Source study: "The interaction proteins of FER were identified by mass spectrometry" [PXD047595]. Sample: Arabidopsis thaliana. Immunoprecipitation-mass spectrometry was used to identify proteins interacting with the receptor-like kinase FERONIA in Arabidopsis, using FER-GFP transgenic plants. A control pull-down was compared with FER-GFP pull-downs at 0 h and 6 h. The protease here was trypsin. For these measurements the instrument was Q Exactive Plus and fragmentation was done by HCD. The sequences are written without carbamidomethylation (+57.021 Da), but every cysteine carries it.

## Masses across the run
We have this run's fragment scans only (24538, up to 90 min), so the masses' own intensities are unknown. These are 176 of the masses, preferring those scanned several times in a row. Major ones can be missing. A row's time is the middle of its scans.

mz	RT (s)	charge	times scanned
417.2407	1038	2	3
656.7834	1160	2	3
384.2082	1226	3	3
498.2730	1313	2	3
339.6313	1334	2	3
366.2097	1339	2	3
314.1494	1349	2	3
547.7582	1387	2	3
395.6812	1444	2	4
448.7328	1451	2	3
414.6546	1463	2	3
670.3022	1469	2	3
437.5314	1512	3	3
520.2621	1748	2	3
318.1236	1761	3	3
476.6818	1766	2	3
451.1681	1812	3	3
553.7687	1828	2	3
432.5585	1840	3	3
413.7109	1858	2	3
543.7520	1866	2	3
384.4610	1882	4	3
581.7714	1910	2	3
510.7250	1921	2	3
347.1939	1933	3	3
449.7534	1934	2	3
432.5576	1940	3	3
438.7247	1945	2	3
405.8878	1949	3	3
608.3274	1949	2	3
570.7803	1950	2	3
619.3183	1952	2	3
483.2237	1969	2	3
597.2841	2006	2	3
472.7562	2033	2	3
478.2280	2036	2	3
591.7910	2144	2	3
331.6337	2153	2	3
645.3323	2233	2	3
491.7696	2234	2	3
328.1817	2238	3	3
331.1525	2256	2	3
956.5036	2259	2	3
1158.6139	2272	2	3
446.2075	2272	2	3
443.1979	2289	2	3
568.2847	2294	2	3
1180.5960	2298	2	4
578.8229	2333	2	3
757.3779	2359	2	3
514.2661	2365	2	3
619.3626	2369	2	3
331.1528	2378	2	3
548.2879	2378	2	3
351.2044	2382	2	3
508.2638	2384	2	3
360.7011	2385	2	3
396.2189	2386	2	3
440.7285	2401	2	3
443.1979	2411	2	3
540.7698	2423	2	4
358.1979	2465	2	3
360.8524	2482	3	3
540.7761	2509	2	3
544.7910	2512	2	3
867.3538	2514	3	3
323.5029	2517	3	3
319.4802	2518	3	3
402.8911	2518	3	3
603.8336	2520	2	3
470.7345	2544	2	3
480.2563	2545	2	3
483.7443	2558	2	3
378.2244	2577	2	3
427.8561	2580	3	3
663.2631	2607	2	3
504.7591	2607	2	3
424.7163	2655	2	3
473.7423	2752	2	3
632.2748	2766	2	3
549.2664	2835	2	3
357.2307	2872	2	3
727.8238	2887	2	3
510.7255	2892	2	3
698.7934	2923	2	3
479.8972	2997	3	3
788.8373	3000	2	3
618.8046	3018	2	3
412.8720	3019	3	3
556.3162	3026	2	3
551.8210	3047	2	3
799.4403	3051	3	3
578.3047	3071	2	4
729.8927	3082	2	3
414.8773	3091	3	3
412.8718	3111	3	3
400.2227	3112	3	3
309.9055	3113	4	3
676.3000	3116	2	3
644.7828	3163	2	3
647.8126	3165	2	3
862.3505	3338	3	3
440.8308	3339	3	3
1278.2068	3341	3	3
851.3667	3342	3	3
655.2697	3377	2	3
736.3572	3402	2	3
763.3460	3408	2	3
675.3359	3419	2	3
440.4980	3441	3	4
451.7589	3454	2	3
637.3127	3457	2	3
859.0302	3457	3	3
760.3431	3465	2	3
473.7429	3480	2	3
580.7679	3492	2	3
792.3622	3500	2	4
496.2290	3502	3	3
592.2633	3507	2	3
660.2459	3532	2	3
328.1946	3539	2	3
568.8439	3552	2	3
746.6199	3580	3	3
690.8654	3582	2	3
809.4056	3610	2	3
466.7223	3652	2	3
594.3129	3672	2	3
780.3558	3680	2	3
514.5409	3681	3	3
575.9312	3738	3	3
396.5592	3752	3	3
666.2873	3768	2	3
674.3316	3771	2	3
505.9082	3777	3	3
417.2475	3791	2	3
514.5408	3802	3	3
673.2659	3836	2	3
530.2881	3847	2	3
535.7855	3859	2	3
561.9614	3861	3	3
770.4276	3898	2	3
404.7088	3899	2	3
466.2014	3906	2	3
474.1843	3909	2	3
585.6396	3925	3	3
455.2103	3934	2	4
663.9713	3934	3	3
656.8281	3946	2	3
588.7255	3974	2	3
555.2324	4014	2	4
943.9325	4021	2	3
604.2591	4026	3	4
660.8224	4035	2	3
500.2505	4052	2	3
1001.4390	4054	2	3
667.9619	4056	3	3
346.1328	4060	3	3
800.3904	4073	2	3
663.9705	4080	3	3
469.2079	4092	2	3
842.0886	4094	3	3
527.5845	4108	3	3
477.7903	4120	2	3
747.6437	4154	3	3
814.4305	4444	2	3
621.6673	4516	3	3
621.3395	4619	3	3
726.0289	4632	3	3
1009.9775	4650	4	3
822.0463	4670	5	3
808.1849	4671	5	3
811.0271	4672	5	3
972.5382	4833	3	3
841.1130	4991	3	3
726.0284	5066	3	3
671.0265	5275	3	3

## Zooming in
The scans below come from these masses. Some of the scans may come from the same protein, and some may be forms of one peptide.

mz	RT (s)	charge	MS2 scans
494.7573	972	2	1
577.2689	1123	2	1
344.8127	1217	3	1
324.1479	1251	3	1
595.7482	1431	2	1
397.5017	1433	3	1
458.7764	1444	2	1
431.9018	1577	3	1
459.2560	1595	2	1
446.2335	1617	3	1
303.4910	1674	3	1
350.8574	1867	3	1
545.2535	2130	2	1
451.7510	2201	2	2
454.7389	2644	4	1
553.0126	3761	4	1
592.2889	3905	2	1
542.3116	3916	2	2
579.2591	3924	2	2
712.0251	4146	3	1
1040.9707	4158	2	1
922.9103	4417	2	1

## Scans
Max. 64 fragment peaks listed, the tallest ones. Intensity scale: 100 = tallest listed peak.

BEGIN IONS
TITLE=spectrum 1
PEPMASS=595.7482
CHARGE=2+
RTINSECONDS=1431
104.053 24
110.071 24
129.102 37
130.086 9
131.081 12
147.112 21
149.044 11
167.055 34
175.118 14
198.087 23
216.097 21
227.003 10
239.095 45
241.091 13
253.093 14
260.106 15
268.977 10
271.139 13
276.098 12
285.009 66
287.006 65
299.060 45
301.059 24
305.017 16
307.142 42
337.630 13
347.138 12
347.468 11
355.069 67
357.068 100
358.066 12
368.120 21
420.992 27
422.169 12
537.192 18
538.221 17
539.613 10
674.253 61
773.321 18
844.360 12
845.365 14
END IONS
Fragment annotation: M immonium at 104.05, H immonium at 110.07, y1-H2O at 129.10, y1-NH3 at 130.09, a2 at 131.08, y1 at 147.11, b3-H2O at 198.09, b3 at 216.10, internal-GMA at 260.11, internal-SGM at 276.10, y2 at 307.14, y5++ at 337.63, b4 at 347.14, internal-HDD at 368.12, y3 at 422.17, y4 at 537.19, y5 at 674.25, y6 at 773.32, y7 at 844.36
Possible peptides:
1) ASGMAVHDDCK (confidence 99%)

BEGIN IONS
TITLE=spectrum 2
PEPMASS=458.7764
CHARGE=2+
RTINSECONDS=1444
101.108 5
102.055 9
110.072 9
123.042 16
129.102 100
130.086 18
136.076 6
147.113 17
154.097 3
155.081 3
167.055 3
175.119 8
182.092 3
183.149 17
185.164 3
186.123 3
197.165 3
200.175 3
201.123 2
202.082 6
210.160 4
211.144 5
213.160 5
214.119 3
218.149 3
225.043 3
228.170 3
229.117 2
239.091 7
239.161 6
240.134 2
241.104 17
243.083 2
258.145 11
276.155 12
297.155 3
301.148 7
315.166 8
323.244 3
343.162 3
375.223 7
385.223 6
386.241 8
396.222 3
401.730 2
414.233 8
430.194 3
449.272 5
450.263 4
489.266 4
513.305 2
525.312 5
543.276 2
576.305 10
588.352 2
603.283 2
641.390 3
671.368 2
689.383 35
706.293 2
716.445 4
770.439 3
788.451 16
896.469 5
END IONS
Fragment annotation: a1 at 101.11, E immonium at 102.06, y1-H2O at 129.10, y1-NH3 at 130.09, y1 at 147.11, a2 at 200.18, b2-H2O at 210.16, b2-NH3 at 211.14, b2 at 228.17, y2-H2O at 258.15, y2 at 276.16, internal-LSN-H2O at 297.16, internal-SNV at 301.15, internal-LSN at 315.17, b3-H2O at 323.24, internal-NVE at 343.16, y3 at 375.22, internal-VLSN at 414.23, internal-SNVE at 430.19, precursor-NH3++ at 450.26, y4 at 489.27, y6-H2O at 671.37, y6 at 689.38, b7 at 770.44, y7 at 788.45
Possible peptides:
1) KVLSNVEK (confidence 99%)

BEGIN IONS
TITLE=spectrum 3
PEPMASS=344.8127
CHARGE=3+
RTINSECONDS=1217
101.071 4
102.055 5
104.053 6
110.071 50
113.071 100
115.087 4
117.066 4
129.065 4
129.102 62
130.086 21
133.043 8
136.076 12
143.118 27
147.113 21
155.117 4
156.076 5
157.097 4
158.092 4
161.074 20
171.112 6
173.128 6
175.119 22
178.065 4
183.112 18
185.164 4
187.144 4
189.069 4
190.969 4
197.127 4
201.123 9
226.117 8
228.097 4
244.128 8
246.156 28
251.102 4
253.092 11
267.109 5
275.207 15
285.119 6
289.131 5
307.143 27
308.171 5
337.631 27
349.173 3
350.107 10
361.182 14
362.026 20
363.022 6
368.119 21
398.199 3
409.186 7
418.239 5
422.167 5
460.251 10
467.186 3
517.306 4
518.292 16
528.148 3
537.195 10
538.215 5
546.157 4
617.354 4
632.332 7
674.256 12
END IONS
Compared with scan 1, this peptide measures about 158.07 Da lighter. Recurring here: that scan's y1, y2, y3, y4, y5 and y5++. Moved by the same mass: scan 1's b4 to 189.07 (b2 here).
Fragment annotation: M immonium at 104.05, H immonium at 110.07, y1-H2O at 129.10, y1-NH3 at 130.09, C(cam) immonium at 133.04, y1 at 147.11, a2 at 161.07, b2 at 189.07, y2-H2O at 289.13, y2 at 307.14, internal-AVH at 308.17, y5++ at 337.63, internal-HDD at 368.12, y3 at 422.17, internal-VHDD at 467.19, internal-HDDC at 528.15, y4 at 537.20, y5 at 674.26
Possible peptides:
1) GMAVHDDCK (confidence 99%)

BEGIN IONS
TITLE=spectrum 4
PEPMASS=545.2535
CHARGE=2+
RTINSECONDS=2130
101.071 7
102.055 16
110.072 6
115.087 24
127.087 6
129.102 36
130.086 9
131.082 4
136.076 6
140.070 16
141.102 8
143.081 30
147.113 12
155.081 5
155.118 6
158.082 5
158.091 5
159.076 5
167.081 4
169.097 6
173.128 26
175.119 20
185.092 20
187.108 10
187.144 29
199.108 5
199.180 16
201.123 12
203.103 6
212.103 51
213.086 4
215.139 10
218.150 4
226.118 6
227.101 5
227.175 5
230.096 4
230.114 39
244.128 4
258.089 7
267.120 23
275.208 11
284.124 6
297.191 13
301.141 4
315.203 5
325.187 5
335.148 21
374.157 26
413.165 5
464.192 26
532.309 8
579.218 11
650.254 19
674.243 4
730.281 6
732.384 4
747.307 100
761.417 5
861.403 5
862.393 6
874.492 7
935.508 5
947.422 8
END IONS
Fragment annotation: E immonium at 102.06, a2 at 115.09, internal-AS-CO at 131.08, internal-PA-CO at 141.10, b2 at 143.08, y1-NH3 at 158.09, internal-AS at 159.08, internal-PA at 169.10, internal-SL-CO at 173.13, y1 at 175.12, internal-SL at 201.12, b3-H2O at 212.10, b3 at 230.11, internal-PAD at 284.12, b4-H2O at 325.19, y2 at 335.15, y6++ at 374.16, internal-PADE at 413.17, y3 at 464.19, y4 at 579.22, y5 at 650.25, y6-NH3 at 730.28, y6 at 747.31, y8 at 947.42
Possible peptides:
1) AASLPADECR (confidence 99%)

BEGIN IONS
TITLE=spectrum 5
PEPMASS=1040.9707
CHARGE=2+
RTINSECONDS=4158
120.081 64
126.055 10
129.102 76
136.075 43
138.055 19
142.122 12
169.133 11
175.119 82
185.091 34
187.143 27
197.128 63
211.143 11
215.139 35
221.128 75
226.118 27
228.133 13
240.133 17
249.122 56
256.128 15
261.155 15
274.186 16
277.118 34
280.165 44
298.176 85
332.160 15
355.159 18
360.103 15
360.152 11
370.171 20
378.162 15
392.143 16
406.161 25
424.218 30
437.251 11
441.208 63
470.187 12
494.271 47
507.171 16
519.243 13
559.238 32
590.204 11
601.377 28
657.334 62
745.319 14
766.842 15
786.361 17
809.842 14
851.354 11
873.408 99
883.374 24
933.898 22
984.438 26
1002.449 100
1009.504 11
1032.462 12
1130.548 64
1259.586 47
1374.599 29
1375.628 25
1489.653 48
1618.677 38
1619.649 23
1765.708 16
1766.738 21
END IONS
Fragment annotation: F immonium at 120.08, Y immonium at 136.08, y1 at 175.12, a2 at 187.14, b2-H2O at 197.13, b2 at 215.14, internal-TF-CO at 221.13, internal-TF at 249.12, y2 at 274.19, internal-FE at 277.12, b3-H2O at 298.18, internal-EDD at 360.10, internal-TFE-H2O at 360.15, internal-TFE at 378.16, internal-FED at 392.14, y3 at 437.25, y4 at 494.27, internal-FEDD at 507.17, y5 at 657.33, y12++ at 745.32, y13++ at 809.84, y7 at 873.41, y14++ at 883.37, y15++ at 933.90, y16++ at 984.44, y8 at 1002.45, precursor-NH3++ at 1032.46, y9 at 1130.55, y10 at 1259.59, y11 at 1374.60, y12 at 1489.65, y13 at 1618.68
Possible peptides:
1) LTTFEDDEKESEYGYVR (confidence 99%)

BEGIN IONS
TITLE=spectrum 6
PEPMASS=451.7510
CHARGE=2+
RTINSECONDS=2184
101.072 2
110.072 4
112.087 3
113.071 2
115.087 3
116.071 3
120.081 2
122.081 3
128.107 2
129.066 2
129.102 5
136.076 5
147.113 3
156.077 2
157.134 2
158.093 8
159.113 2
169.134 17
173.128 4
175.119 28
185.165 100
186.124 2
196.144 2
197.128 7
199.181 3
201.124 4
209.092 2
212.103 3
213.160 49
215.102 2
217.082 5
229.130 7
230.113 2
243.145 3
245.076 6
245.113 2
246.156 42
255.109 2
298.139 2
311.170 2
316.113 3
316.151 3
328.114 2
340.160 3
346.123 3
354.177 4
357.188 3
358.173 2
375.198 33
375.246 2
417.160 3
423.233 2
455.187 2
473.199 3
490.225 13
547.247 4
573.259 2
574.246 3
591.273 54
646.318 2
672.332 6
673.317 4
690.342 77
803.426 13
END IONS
Fragment annotation: R-NH3 immonium at 112.09, y1-NH3 at 158.09, internal-VT-CO at 173.13, y1 at 175.12, a2 at 185.17, internal-VT at 201.12, b2 at 213.16, internal-TD at 217.08, y2-NH3 at 229.13, internal-DE at 245.08, y2 at 246.16, internal-VTD-H2O at 298.14, internal-DEA at 316.11, internal-VTD at 316.15, internal-TDE-H2O at 328.11, internal-TDE at 346.12, y3-H2O at 357.19, y3-NH3 at 358.17, y3 at 375.20, internal-TDEA at 417.16, y4-NH3 at 473.20, y4 at 490.23, y5-H2O at 573.26, y5-NH3 at 574.25, y5 at 591.27, y6-H2O at 672.33, y6-NH3 at 673.32, y6 at 690.34, y7 at 803.43
Possible peptides:
1) VLVTDEAR (confidence 99%)

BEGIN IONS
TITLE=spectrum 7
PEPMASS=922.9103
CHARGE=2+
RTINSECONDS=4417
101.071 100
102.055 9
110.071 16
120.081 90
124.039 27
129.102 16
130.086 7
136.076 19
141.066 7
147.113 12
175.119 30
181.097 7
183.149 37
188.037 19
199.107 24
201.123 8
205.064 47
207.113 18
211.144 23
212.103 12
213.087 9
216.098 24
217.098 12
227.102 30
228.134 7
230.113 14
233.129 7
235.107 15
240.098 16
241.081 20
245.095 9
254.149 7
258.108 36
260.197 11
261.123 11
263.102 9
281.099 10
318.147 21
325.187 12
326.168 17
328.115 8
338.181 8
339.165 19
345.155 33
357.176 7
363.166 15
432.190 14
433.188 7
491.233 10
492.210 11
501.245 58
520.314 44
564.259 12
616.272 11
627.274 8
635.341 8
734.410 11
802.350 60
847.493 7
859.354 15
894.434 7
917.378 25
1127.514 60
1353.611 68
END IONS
Fragment annotation: Q immonium at 101.07, E immonium at 102.06, F immonium at 120.08, Y immonium at 136.08, y1 at 175.12, internal-PI-CO at 183.15, internal-EP-CO at 199.11, a2 at 207.11, internal-PI at 211.14, internal-SQ at 216.10, b2-H2O at 217.10, internal-EP at 227.10, internal-QE-CO at 230.11, b2 at 235.11, internal-QE-H2O at 240.10, internal-QE at 258.11, internal-PID at 326.17, y2 at 338.18, b3-H2O at 345.16, b3 at 363.17, b4 at 492.21, y3 at 501.25, y8++ at 564.26, y4 at 616.27, internal-PIDWD at 627.27, y5 at 802.35, y6 at 917.38, y8 at 1127.51, y10 at 1353.61
Possible peptides:
1) FSQEPEPIDWDYYR (confidence 99%)

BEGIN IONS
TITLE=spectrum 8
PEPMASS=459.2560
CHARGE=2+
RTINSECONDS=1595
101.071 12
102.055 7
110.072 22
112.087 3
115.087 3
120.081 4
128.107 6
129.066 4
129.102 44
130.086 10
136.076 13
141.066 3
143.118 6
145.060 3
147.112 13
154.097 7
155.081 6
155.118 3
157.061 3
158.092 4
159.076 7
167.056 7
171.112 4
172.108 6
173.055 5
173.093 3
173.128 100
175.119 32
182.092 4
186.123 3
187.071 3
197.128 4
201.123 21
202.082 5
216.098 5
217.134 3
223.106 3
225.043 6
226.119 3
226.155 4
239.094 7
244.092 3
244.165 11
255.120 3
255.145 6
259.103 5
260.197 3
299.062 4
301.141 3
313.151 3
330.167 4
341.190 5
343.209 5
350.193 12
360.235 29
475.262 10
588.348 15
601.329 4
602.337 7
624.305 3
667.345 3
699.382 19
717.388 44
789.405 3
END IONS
Fragment annotation: E immonium at 102.06, R-NH3 immonium at 112.09, internal-DG-CO at 145.06, y1-NH3 at 158.09, internal-DG at 173.06, a2 at 173.13, y1 at 175.12, internal-GK at 186.12, b2 at 201.12, b3 at 330.17, y3-NH3 at 343.21, y6-H2O++ at 350.19, y3 at 360.24, y4 at 475.26, y5 at 588.35, y6-H2O at 699.38, y6 at 717.39
Possible peptides:
1) TVELDGKR (confidence 99%)

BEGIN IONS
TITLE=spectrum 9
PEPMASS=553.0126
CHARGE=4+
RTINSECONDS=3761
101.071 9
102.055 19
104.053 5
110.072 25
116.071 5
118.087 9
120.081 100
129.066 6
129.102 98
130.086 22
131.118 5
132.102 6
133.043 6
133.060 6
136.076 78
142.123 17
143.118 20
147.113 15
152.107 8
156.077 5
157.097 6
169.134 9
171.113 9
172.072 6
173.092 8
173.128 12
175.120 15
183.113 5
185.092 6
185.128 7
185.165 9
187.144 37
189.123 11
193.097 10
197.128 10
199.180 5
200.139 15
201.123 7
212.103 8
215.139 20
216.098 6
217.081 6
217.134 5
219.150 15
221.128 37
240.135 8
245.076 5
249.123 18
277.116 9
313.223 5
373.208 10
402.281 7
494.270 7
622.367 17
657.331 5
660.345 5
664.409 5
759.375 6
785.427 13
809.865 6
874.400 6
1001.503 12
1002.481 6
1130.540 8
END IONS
Relative to scan 5, this peptide measures about 128.09 Da heavier. Shared peaks include that scan's b2. Shifted by that mass: that scan's y2 to 402.28 (y3 here), y4 to 622.37 (y5 here), y5 to 785.43 (y6 here), y7 to 1001.50 (y8 here), y8 to 1130.54 (y9 here).
Fragment annotation: E immonium at 102.06, F immonium at 120.08, y1-H2O at 129.10, y1-NH3 at 130.09, Y immonium at 136.08, y1 at 147.11, a2 at 187.14, y4+++ at 189.12, b2-H2O at 197.13, b2 at 215.14, y3 at 402.28, y5 at 622.37, y6 at 785.43, y8 at 1001.50, y9 at 1130.54
Possible peptides:
1) LTTFEDDEKESEYGYVRK (confidence 90%)

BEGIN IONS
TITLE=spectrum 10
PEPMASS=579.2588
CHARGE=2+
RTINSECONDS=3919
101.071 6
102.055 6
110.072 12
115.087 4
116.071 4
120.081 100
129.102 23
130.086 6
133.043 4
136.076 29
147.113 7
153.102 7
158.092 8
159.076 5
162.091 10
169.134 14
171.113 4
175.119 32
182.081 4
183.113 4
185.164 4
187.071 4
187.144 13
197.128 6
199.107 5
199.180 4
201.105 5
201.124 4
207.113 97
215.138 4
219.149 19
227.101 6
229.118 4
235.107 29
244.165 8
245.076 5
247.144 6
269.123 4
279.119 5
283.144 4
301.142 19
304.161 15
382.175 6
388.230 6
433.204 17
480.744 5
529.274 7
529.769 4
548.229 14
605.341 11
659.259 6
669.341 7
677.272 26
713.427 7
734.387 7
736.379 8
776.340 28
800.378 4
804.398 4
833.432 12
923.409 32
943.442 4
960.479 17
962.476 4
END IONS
Fragment annotation: E immonium at 102.06, F immonium at 120.08, y1-NH3 at 158.09, y1 at 175.12, internal-VE-CO at 201.12, a2 at 207.11, internal-FV-CO at 219.15, internal-VE at 229.12, b2 at 235.11, internal-ED at 245.08, internal-FV at 247.14, y2 at 304.16, b3 at 382.18, y3 at 433.20, y4 at 548.23, y5-H2O at 659.26, y5 at 677.27, y6 at 776.34, y7 at 923.41
Possible peptides:
1) SFFVEDEER (confidence 99%)

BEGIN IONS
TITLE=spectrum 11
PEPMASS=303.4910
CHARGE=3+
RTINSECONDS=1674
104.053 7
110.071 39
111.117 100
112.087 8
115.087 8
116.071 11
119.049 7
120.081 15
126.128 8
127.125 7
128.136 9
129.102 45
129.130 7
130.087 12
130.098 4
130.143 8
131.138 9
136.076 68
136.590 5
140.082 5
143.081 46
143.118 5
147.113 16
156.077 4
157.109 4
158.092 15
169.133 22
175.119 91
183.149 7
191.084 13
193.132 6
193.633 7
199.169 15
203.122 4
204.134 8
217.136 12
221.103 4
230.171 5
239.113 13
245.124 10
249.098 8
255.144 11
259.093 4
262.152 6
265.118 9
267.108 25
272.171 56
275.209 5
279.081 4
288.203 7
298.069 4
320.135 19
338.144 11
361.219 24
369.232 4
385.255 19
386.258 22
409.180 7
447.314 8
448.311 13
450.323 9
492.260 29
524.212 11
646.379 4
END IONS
Fragment annotation: H immonium at 110.07, R-NH3 immonium at 112.09, y2++ at 136.59, y1-H2O at 157.11, y1-NH3 at 158.09, y1 at 175.12, y3++ at 193.13, a2 at 239.11, b2-H2O at 249.10, y2-NH3 at 255.14, b2 at 267.11, y2 at 272.17, b3-H2O at 320.14, b3 at 338.14, y3 at 385.26, b4 at 409.18, b5 at 524.21
Possible peptides:
1) HEAADLPR (confidence 99%)

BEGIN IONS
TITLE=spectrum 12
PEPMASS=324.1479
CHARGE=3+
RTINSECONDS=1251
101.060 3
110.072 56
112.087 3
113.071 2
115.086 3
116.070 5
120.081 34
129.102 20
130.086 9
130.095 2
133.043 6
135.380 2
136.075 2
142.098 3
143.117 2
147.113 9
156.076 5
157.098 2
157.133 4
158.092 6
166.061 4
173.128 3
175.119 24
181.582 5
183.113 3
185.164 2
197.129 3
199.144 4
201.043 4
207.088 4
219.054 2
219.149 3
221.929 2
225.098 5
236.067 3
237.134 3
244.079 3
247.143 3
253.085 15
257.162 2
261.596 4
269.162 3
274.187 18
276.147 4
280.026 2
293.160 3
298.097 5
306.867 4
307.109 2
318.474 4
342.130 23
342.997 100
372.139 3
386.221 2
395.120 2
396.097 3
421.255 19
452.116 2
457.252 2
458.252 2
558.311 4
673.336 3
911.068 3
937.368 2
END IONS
Fragment annotation: H immonium at 110.07, R-NH3 immonium at 112.09, F immonium at 120.08, a1 at 133.04, y1-NH3 at 158.09, y1 at 175.12, y2-NH3 at 257.16, y2 at 274.19, b2 at 298.10, precursor-NH3+++ at 318.47, y3 at 421.26, y4 at 558.31, y5 at 673.34
Possible peptides:
1) CHDHFVR (confidence 98%)

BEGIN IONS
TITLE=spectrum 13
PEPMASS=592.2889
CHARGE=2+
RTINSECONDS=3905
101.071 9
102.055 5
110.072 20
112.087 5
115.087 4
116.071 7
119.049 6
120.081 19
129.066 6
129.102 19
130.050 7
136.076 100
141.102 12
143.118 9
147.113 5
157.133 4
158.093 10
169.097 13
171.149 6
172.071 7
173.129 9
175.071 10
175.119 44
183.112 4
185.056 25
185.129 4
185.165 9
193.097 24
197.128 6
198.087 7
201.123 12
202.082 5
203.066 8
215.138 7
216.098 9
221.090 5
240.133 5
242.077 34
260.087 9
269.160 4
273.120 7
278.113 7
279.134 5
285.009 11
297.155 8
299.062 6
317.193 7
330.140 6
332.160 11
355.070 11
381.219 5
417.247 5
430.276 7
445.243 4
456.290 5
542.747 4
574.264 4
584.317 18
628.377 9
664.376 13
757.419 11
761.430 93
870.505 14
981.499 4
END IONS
Fragment annotation: R-NH3 immonium at 112.09, Y immonium at 136.08, internal-PA-CO at 141.10, internal-LA-CO at 157.13, y1-NH3 at 158.09, internal-PA at 169.10, a2 at 175.07, y1 at 175.12, b2-H2O at 185.06, internal-LA at 185.13, internal-GY-CO at 193.10, b2 at 203.07, internal-GY at 221.09, b3-H2O at 242.08, b3 at 260.09, y3 at 317.19, internal-YPA at 332.16, y7++ at 381.22, y4 at 430.28, internal-PAYL at 445.24, y6 at 664.38, y7 at 761.43
Possible peptides:
1) DSGYPAYLAAR (confidence 99%)

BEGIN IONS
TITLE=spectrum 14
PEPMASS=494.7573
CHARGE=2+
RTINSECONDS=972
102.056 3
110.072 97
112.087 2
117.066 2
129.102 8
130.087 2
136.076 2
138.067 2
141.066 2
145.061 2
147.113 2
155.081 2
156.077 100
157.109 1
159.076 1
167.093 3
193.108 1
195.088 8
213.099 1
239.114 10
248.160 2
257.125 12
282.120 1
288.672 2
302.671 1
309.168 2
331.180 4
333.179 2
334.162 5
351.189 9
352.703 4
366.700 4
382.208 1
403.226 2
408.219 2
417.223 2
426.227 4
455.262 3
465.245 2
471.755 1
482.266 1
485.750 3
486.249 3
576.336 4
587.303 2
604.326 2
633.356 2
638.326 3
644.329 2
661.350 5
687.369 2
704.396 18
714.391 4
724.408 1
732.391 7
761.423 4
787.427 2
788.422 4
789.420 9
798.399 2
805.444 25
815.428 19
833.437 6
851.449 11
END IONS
Fragment annotation: H immonium at 110.07, R-NH3 immonium at 112.09, y1-H2O at 138.07, internal-PG at 155.08, y1 at 156.08, a2 at 167.09, b2 at 195.09, y2-H2O at 239.11, y2 at 257.13, b6++ at 302.67, b7++ at 331.18, b3-H2O at 333.18, b3-NH3 at 334.16, b3 at 351.19, b8++ at 366.70, internal-PGVGA at 382.21, b9-H2O++ at 408.22, b9++ at 417.22, y9++ at 426.23, precursor-H2O++ at 485.75, precursor-NH3++ at 486.25, a6 at 576.34, b6-NH3 at 587.30, b6 at 604.33, a7 at 633.36, y7 at 638.33, b7-NH3 at 644.33, b7 at 661.35, a8 at 704.40, b8 at 732.39, a9 at 805.44, b9-H2O at 815.43, b9 at 833.44, y9 at 851.45
Possible peptides:
1) HGRPGVGATH (confidence 99%)

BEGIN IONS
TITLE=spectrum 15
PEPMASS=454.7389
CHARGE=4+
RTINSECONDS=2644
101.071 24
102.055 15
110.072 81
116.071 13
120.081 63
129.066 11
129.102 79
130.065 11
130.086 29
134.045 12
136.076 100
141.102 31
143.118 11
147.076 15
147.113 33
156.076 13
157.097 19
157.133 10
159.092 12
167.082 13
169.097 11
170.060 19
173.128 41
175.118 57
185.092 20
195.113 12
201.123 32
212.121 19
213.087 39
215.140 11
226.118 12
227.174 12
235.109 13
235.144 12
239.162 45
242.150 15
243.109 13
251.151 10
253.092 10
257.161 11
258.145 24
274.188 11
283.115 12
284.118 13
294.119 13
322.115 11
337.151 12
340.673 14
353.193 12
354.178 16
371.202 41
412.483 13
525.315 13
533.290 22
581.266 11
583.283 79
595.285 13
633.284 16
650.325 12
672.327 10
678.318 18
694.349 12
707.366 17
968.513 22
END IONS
Fragment annotation: Q immonium at 101.07, E immonium at 102.06, H immonium at 110.07, y1-H2O at 129.10, y1-NH3 at 130.09, y1 at 147.11, b2-NH3 at 226.12, y2-H2O at 257.16, y2-NH3 at 258.15, b6++ at 340.67, b3-H2O at 353.19, b3-NH3 at 354.18, b3 at 371.20, y4 at 525.32, y9++ at 533.29, b11-NH3++ at 581.27, b5 at 583.28, internal-PSENLH at 678.32, y8 at 968.51
Possible peptides:
1) KNQPDPAPSENLHIQK (confidence 90%)

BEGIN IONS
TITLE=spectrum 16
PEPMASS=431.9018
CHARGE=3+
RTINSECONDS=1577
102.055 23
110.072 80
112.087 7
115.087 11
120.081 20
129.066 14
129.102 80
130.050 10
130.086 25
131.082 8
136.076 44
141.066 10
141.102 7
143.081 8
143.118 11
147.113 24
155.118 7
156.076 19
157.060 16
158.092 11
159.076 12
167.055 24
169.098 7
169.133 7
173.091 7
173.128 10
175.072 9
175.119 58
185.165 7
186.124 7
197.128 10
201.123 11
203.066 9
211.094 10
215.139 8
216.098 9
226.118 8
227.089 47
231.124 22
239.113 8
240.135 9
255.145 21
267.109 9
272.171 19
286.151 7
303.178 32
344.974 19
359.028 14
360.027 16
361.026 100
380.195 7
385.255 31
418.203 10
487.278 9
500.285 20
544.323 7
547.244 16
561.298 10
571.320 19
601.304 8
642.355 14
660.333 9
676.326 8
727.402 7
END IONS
Against scan 11, the neutral mass is about 385.23 Da heavier. Shared peaks include that scan's y1, y2 and y3.
Fragment annotation: a1 at 102.06, H immonium at 110.07, R-NH3 immonium at 112.09, y1-NH3 at 158.09, y1 at 175.12, b2-H2O at 240.14, y2-NH3 at 255.15, y2 at 272.17, y3 at 385.26, y4 at 500.29, y5 at 571.32, y6 at 642.36
Possible peptides:
1) EKKHEAADLPR (confidence 98%)

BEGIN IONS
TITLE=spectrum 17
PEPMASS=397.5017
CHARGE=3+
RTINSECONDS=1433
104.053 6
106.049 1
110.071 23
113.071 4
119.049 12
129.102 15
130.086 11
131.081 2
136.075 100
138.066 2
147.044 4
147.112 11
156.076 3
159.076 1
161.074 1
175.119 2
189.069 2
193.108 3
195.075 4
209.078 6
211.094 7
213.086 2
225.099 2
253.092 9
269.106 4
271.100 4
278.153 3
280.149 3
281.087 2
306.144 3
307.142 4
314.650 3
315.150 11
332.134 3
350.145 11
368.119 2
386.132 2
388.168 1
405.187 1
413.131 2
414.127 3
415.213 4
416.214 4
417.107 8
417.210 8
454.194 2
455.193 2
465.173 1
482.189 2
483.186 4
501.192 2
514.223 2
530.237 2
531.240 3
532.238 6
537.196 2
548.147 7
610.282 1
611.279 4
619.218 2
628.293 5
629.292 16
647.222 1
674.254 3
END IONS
The same neutral mass as scan 1, at another charge and at about the same time. Recurring here: that scan's y1, y2, y4 and y5.
Fragment annotation: M immonium at 104.05, H immonium at 110.07, y1-H2O at 129.10, y1-NH3 at 130.09, a2 at 131.08, y1 at 147.11, b2 at 159.08, y2 at 307.14, y4 at 537.20, y5 at 674.25
Possible peptides:
1) ASGMAVHDDCK (confidence 70%)

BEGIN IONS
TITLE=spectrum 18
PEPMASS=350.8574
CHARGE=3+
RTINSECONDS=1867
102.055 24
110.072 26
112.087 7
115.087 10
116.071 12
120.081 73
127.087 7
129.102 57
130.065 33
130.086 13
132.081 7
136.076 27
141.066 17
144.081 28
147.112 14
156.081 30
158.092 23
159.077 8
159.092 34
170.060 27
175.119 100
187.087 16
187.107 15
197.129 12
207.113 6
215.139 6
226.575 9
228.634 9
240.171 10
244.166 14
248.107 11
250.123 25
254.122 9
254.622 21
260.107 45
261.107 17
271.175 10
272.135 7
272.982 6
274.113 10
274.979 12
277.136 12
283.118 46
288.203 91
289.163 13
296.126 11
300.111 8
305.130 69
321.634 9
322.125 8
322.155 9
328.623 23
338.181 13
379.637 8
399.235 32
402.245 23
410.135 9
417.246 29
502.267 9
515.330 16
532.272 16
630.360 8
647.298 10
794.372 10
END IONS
Fragment annotation: E immonium at 102.06, R-NH3 immonium at 112.09, F immonium at 120.08, b2++ at 129.10, y1-NH3 at 158.09, y1 at 175.12, b2-NH3 at 240.17, y2-NH3 at 271.18, y2 at 288.20, y3-H2O at 399.24, y3 at 417.25, b4-NH3 at 502.27, y4 at 532.27, y5 at 647.30, y6 at 794.37
Possible peptides:
1) KKFDDEIR (confidence 99%)

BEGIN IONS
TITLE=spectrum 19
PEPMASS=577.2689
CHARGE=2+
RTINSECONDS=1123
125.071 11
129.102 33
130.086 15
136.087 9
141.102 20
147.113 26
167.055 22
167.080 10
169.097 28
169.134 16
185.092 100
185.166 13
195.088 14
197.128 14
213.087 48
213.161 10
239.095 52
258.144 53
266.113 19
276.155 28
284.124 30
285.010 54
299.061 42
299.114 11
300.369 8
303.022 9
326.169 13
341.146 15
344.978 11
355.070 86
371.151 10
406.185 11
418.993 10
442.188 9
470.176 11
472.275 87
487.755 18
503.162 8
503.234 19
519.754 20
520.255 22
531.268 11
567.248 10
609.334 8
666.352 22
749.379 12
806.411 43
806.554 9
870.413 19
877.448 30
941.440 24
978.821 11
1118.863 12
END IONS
Fragment annotation: y1-H2O at 129.10, y1-NH3 at 130.09, internal-PA-CO at 141.10, y1 at 147.11, internal-PA at 169.10, internal-PV-CO at 169.13, a2 at 185.09, internal-GH at 195.09, internal-PV at 197.13, b2 at 213.09, y2-H2O at 258.14, b3-H2O at 266.11, y2 at 276.16, b3 at 284.12, internal-PVE at 326.17, b4 at 341.15, b5-H2O at 470.18, y4 at 472.28, y10-CH4SO++ at 487.76, y10++ at 519.75, y10++ isotope at 520.26, y5 at 609.33, y6 at 666.35, y8-CH4SO at 806.41, y8 at 870.41, y9-CH4SO at 877.45, y9 at 941.44
Possible peptides:
1) DPAGM[+15.9949]GHPVEK (confidence 99%)

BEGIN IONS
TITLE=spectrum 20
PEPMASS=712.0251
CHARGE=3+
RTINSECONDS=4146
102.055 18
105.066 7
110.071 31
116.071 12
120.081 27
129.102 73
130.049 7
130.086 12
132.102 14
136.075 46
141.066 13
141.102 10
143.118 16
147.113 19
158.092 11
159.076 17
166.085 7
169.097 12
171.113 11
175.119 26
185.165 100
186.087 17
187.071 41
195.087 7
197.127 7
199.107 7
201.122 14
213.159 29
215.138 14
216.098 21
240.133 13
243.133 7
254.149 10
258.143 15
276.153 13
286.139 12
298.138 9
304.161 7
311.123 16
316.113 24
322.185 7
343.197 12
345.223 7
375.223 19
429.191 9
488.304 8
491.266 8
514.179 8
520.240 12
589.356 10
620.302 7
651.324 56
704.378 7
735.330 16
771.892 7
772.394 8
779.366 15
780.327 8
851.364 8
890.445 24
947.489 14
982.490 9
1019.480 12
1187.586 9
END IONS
Fragment annotation: E immonium at 102.06, F immonium at 120.08, y1-H2O at 129.10, y1-NH3 at 130.09, y1 at 147.11, a2 at 185.17, b2 at 213.16, y2-H2O at 258.14, y2 at 276.15, internal-PAE at 298.14, internal-EGE at 316.11, y3 at 375.22, y4 at 488.30, internal-KFED at 520.24, y5 at 589.36, b12++ at 651.32, y6 at 704.38, y8 at 890.45, b8 at 947.49, y9 at 1019.48, y11 at 1187.59
Possible peptides:
1) LVSQKFEDPAEGEDTLVEK (confidence 99%)

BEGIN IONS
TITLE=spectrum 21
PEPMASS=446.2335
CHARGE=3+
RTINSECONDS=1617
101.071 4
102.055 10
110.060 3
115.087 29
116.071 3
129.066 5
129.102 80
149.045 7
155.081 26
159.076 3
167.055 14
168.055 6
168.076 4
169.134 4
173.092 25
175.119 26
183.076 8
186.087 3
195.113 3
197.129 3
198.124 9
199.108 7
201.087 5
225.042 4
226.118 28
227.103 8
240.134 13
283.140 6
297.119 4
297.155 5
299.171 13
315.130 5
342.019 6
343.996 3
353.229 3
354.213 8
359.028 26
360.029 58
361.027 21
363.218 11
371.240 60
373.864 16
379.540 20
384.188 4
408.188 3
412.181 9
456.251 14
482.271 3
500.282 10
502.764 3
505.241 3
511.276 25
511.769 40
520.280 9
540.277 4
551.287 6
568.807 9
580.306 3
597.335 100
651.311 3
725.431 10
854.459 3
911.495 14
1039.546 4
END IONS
Fragment annotation: Q immonium at 101.07, a1 at 102.06, internal-PV-CO at 169.13, a2 at 173.09, y1 at 175.12, b2-H2O at 183.08, internal-QG at 186.09, internal-PV at 197.13, internal-PQ-CO at 198.12, internal-PE-CO at 199.11, b2 at 201.09, internal-PQ at 226.12, internal-PE at 227.10, internal-PQG at 283.14, internal-QGE-H2O at 297.12, internal-APQ at 297.16, y5++ at 299.17, internal-QGE at 315.13, y3-H2O at 353.23, y3-NH3 at 354.21, y6++ at 363.22, y3 at 371.24, y10+++ at 379.54, b4-H2O at 408.19, internal-PQGE at 412.18, y8++ at 456.25, y4-H2O at 482.27, y4 at 500.28, y9-H2O++ at 511.28, y9-NH3++ at 511.77, y9++ at 520.28, internal-PQGEK at 540.28, y10++ at 568.81, y5-NH3 at 580.31, y5 at 597.34, y6 at 725.43, y8 at 911.50, y9 at 1039.55
Possible peptides:
1) EAPQGEKPEPVR (confidence 99%)

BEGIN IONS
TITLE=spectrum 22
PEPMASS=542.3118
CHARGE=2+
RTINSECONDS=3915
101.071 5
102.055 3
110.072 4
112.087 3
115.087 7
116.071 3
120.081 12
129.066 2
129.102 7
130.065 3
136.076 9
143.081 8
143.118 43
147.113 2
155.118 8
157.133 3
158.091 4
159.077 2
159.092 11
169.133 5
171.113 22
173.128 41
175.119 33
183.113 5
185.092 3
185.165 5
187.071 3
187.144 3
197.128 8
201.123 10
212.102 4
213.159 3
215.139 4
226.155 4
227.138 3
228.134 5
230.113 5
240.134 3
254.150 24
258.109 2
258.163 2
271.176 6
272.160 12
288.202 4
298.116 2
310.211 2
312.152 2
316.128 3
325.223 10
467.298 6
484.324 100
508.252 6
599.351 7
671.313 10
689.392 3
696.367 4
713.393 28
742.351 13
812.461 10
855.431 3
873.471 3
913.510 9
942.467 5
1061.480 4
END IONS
Fragment annotation: R-NH3 immonium at 112.09, a2 at 143.12, y1-NH3 at 158.09, internal-PV-CO at 169.13, b2 at 171.11, internal-TV-CO at 173.13, y1 at 175.12, internal-TV-H2O at 183.11, internal-VL-CO at 185.17, internal-LT-CO at 187.14, internal-PV at 197.13, internal-TV at 201.12, internal-VL at 213.16, internal-LT at 215.14, b3-H2O at 254.15, y2-NH3 at 271.18, b3 at 272.16, y2 at 288.20, internal-PVL at 310.21, y4-NH3 at 467.30, y4 at 484.32, y5 at 599.35, y6-NH3 at 696.37, y6 at 713.39, y7 at 812.46, y8 at 913.51
Possible peptides:
1) GLTVNDPVLR (confidence 99%)

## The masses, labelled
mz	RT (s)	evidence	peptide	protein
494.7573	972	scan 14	HGRPGVGATH	RPS15A (or a close relative)
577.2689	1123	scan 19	DPAGM[+15.9949]GHPVEK	APS1 (or a close relative)
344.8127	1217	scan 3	GMAVHDDCK	ADF3 (or a close relative)
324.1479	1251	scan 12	CHDHFVR	ANN4
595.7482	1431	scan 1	ASGMAVHDDCK	ADF3 (or a close relative)
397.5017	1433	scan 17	ASGMAVHDDCK (uncertain)	ADF3 (or a close relative), if the peptide is right
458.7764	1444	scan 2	KVLSNVEK	RIQ2
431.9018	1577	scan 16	EKKHEAADLPR	APS1 (or a close relative)
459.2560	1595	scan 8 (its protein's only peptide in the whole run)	TVELDGKR	RABE1D (or a close relative) (rests on one peptide)
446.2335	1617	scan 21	EAPQGEKPEPVR	RPS15A
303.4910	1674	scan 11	HEAADLPR	APS1 (or a close relative)
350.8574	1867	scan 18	KKFDDEIR	At3g52300
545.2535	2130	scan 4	AASLPADECR	ADF3 (or a close relative)
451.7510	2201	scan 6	VLVTDEAR	At3g52300
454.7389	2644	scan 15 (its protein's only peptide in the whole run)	KNQPDPAPSENLHIQK	hypothetical protein (A0A178W6J0) (rests on one peptide)
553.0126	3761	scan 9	LTTFEDDEKESEYGYVRK	VHA-A
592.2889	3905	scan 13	DSGYPAYLAAR	VHA-A
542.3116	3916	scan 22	GLTVNDPVLR	VHA-A
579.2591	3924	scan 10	SFFVEDEER	ANN4
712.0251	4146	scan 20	LVSQKFEDPAEGEDTLVEK	VHA-A
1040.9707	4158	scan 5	LTTFEDDEKESEYGYVR	VHA-A
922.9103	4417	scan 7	FSQEPEPIDWDYYR	At3g52300

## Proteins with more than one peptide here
- Scans 1, 3 and 4: 3 peptides of Actin-depolymerizing factor 3 (ADF3, Q9ZSK4). These scans cover residues 5-15 and 57-66 of its 139 residues. Each could also come from a close relative. Scan 17 may belong here too.
- Scans 5, 9, 13, 20 and 22: 5 peptides of V-type proton ATPase catalytic subunit A (VHA-A, O23654). These scans cover residues 9-26, 75-84, 374-384 and 585-603 of its 623 residues.
- Scans 6, 7 and 18: 3 peptides of ATP synthase subunit d, mitochondrial (At3g52300, Q9FT52). These scans cover residues 27-34, 55-68 and 155-162 of its 168 residues.
- Scans 10 and 12: 2 peptides of Annexin D4 (ANN4, Q9ZVJ6). These scans cover residues 48-56 and 61-67 of its 319 residues.
- Scans 11, 16 and 19: 3 peptides of ATP sulfurylase 1, chloroplastic (APS1, Q9LIK9). These scans cover residues 70-80 and 351-361 of its 463 residues. Each could also come from a close relative.
- Scans 14 and 21: 2 peptides of Small ribosomal subunit protein uS19u (RPS15A, Q08112). These scans cover residues 73-84 and 135-144 of its 152 residues. 1 of the peptides could also come from a close relative.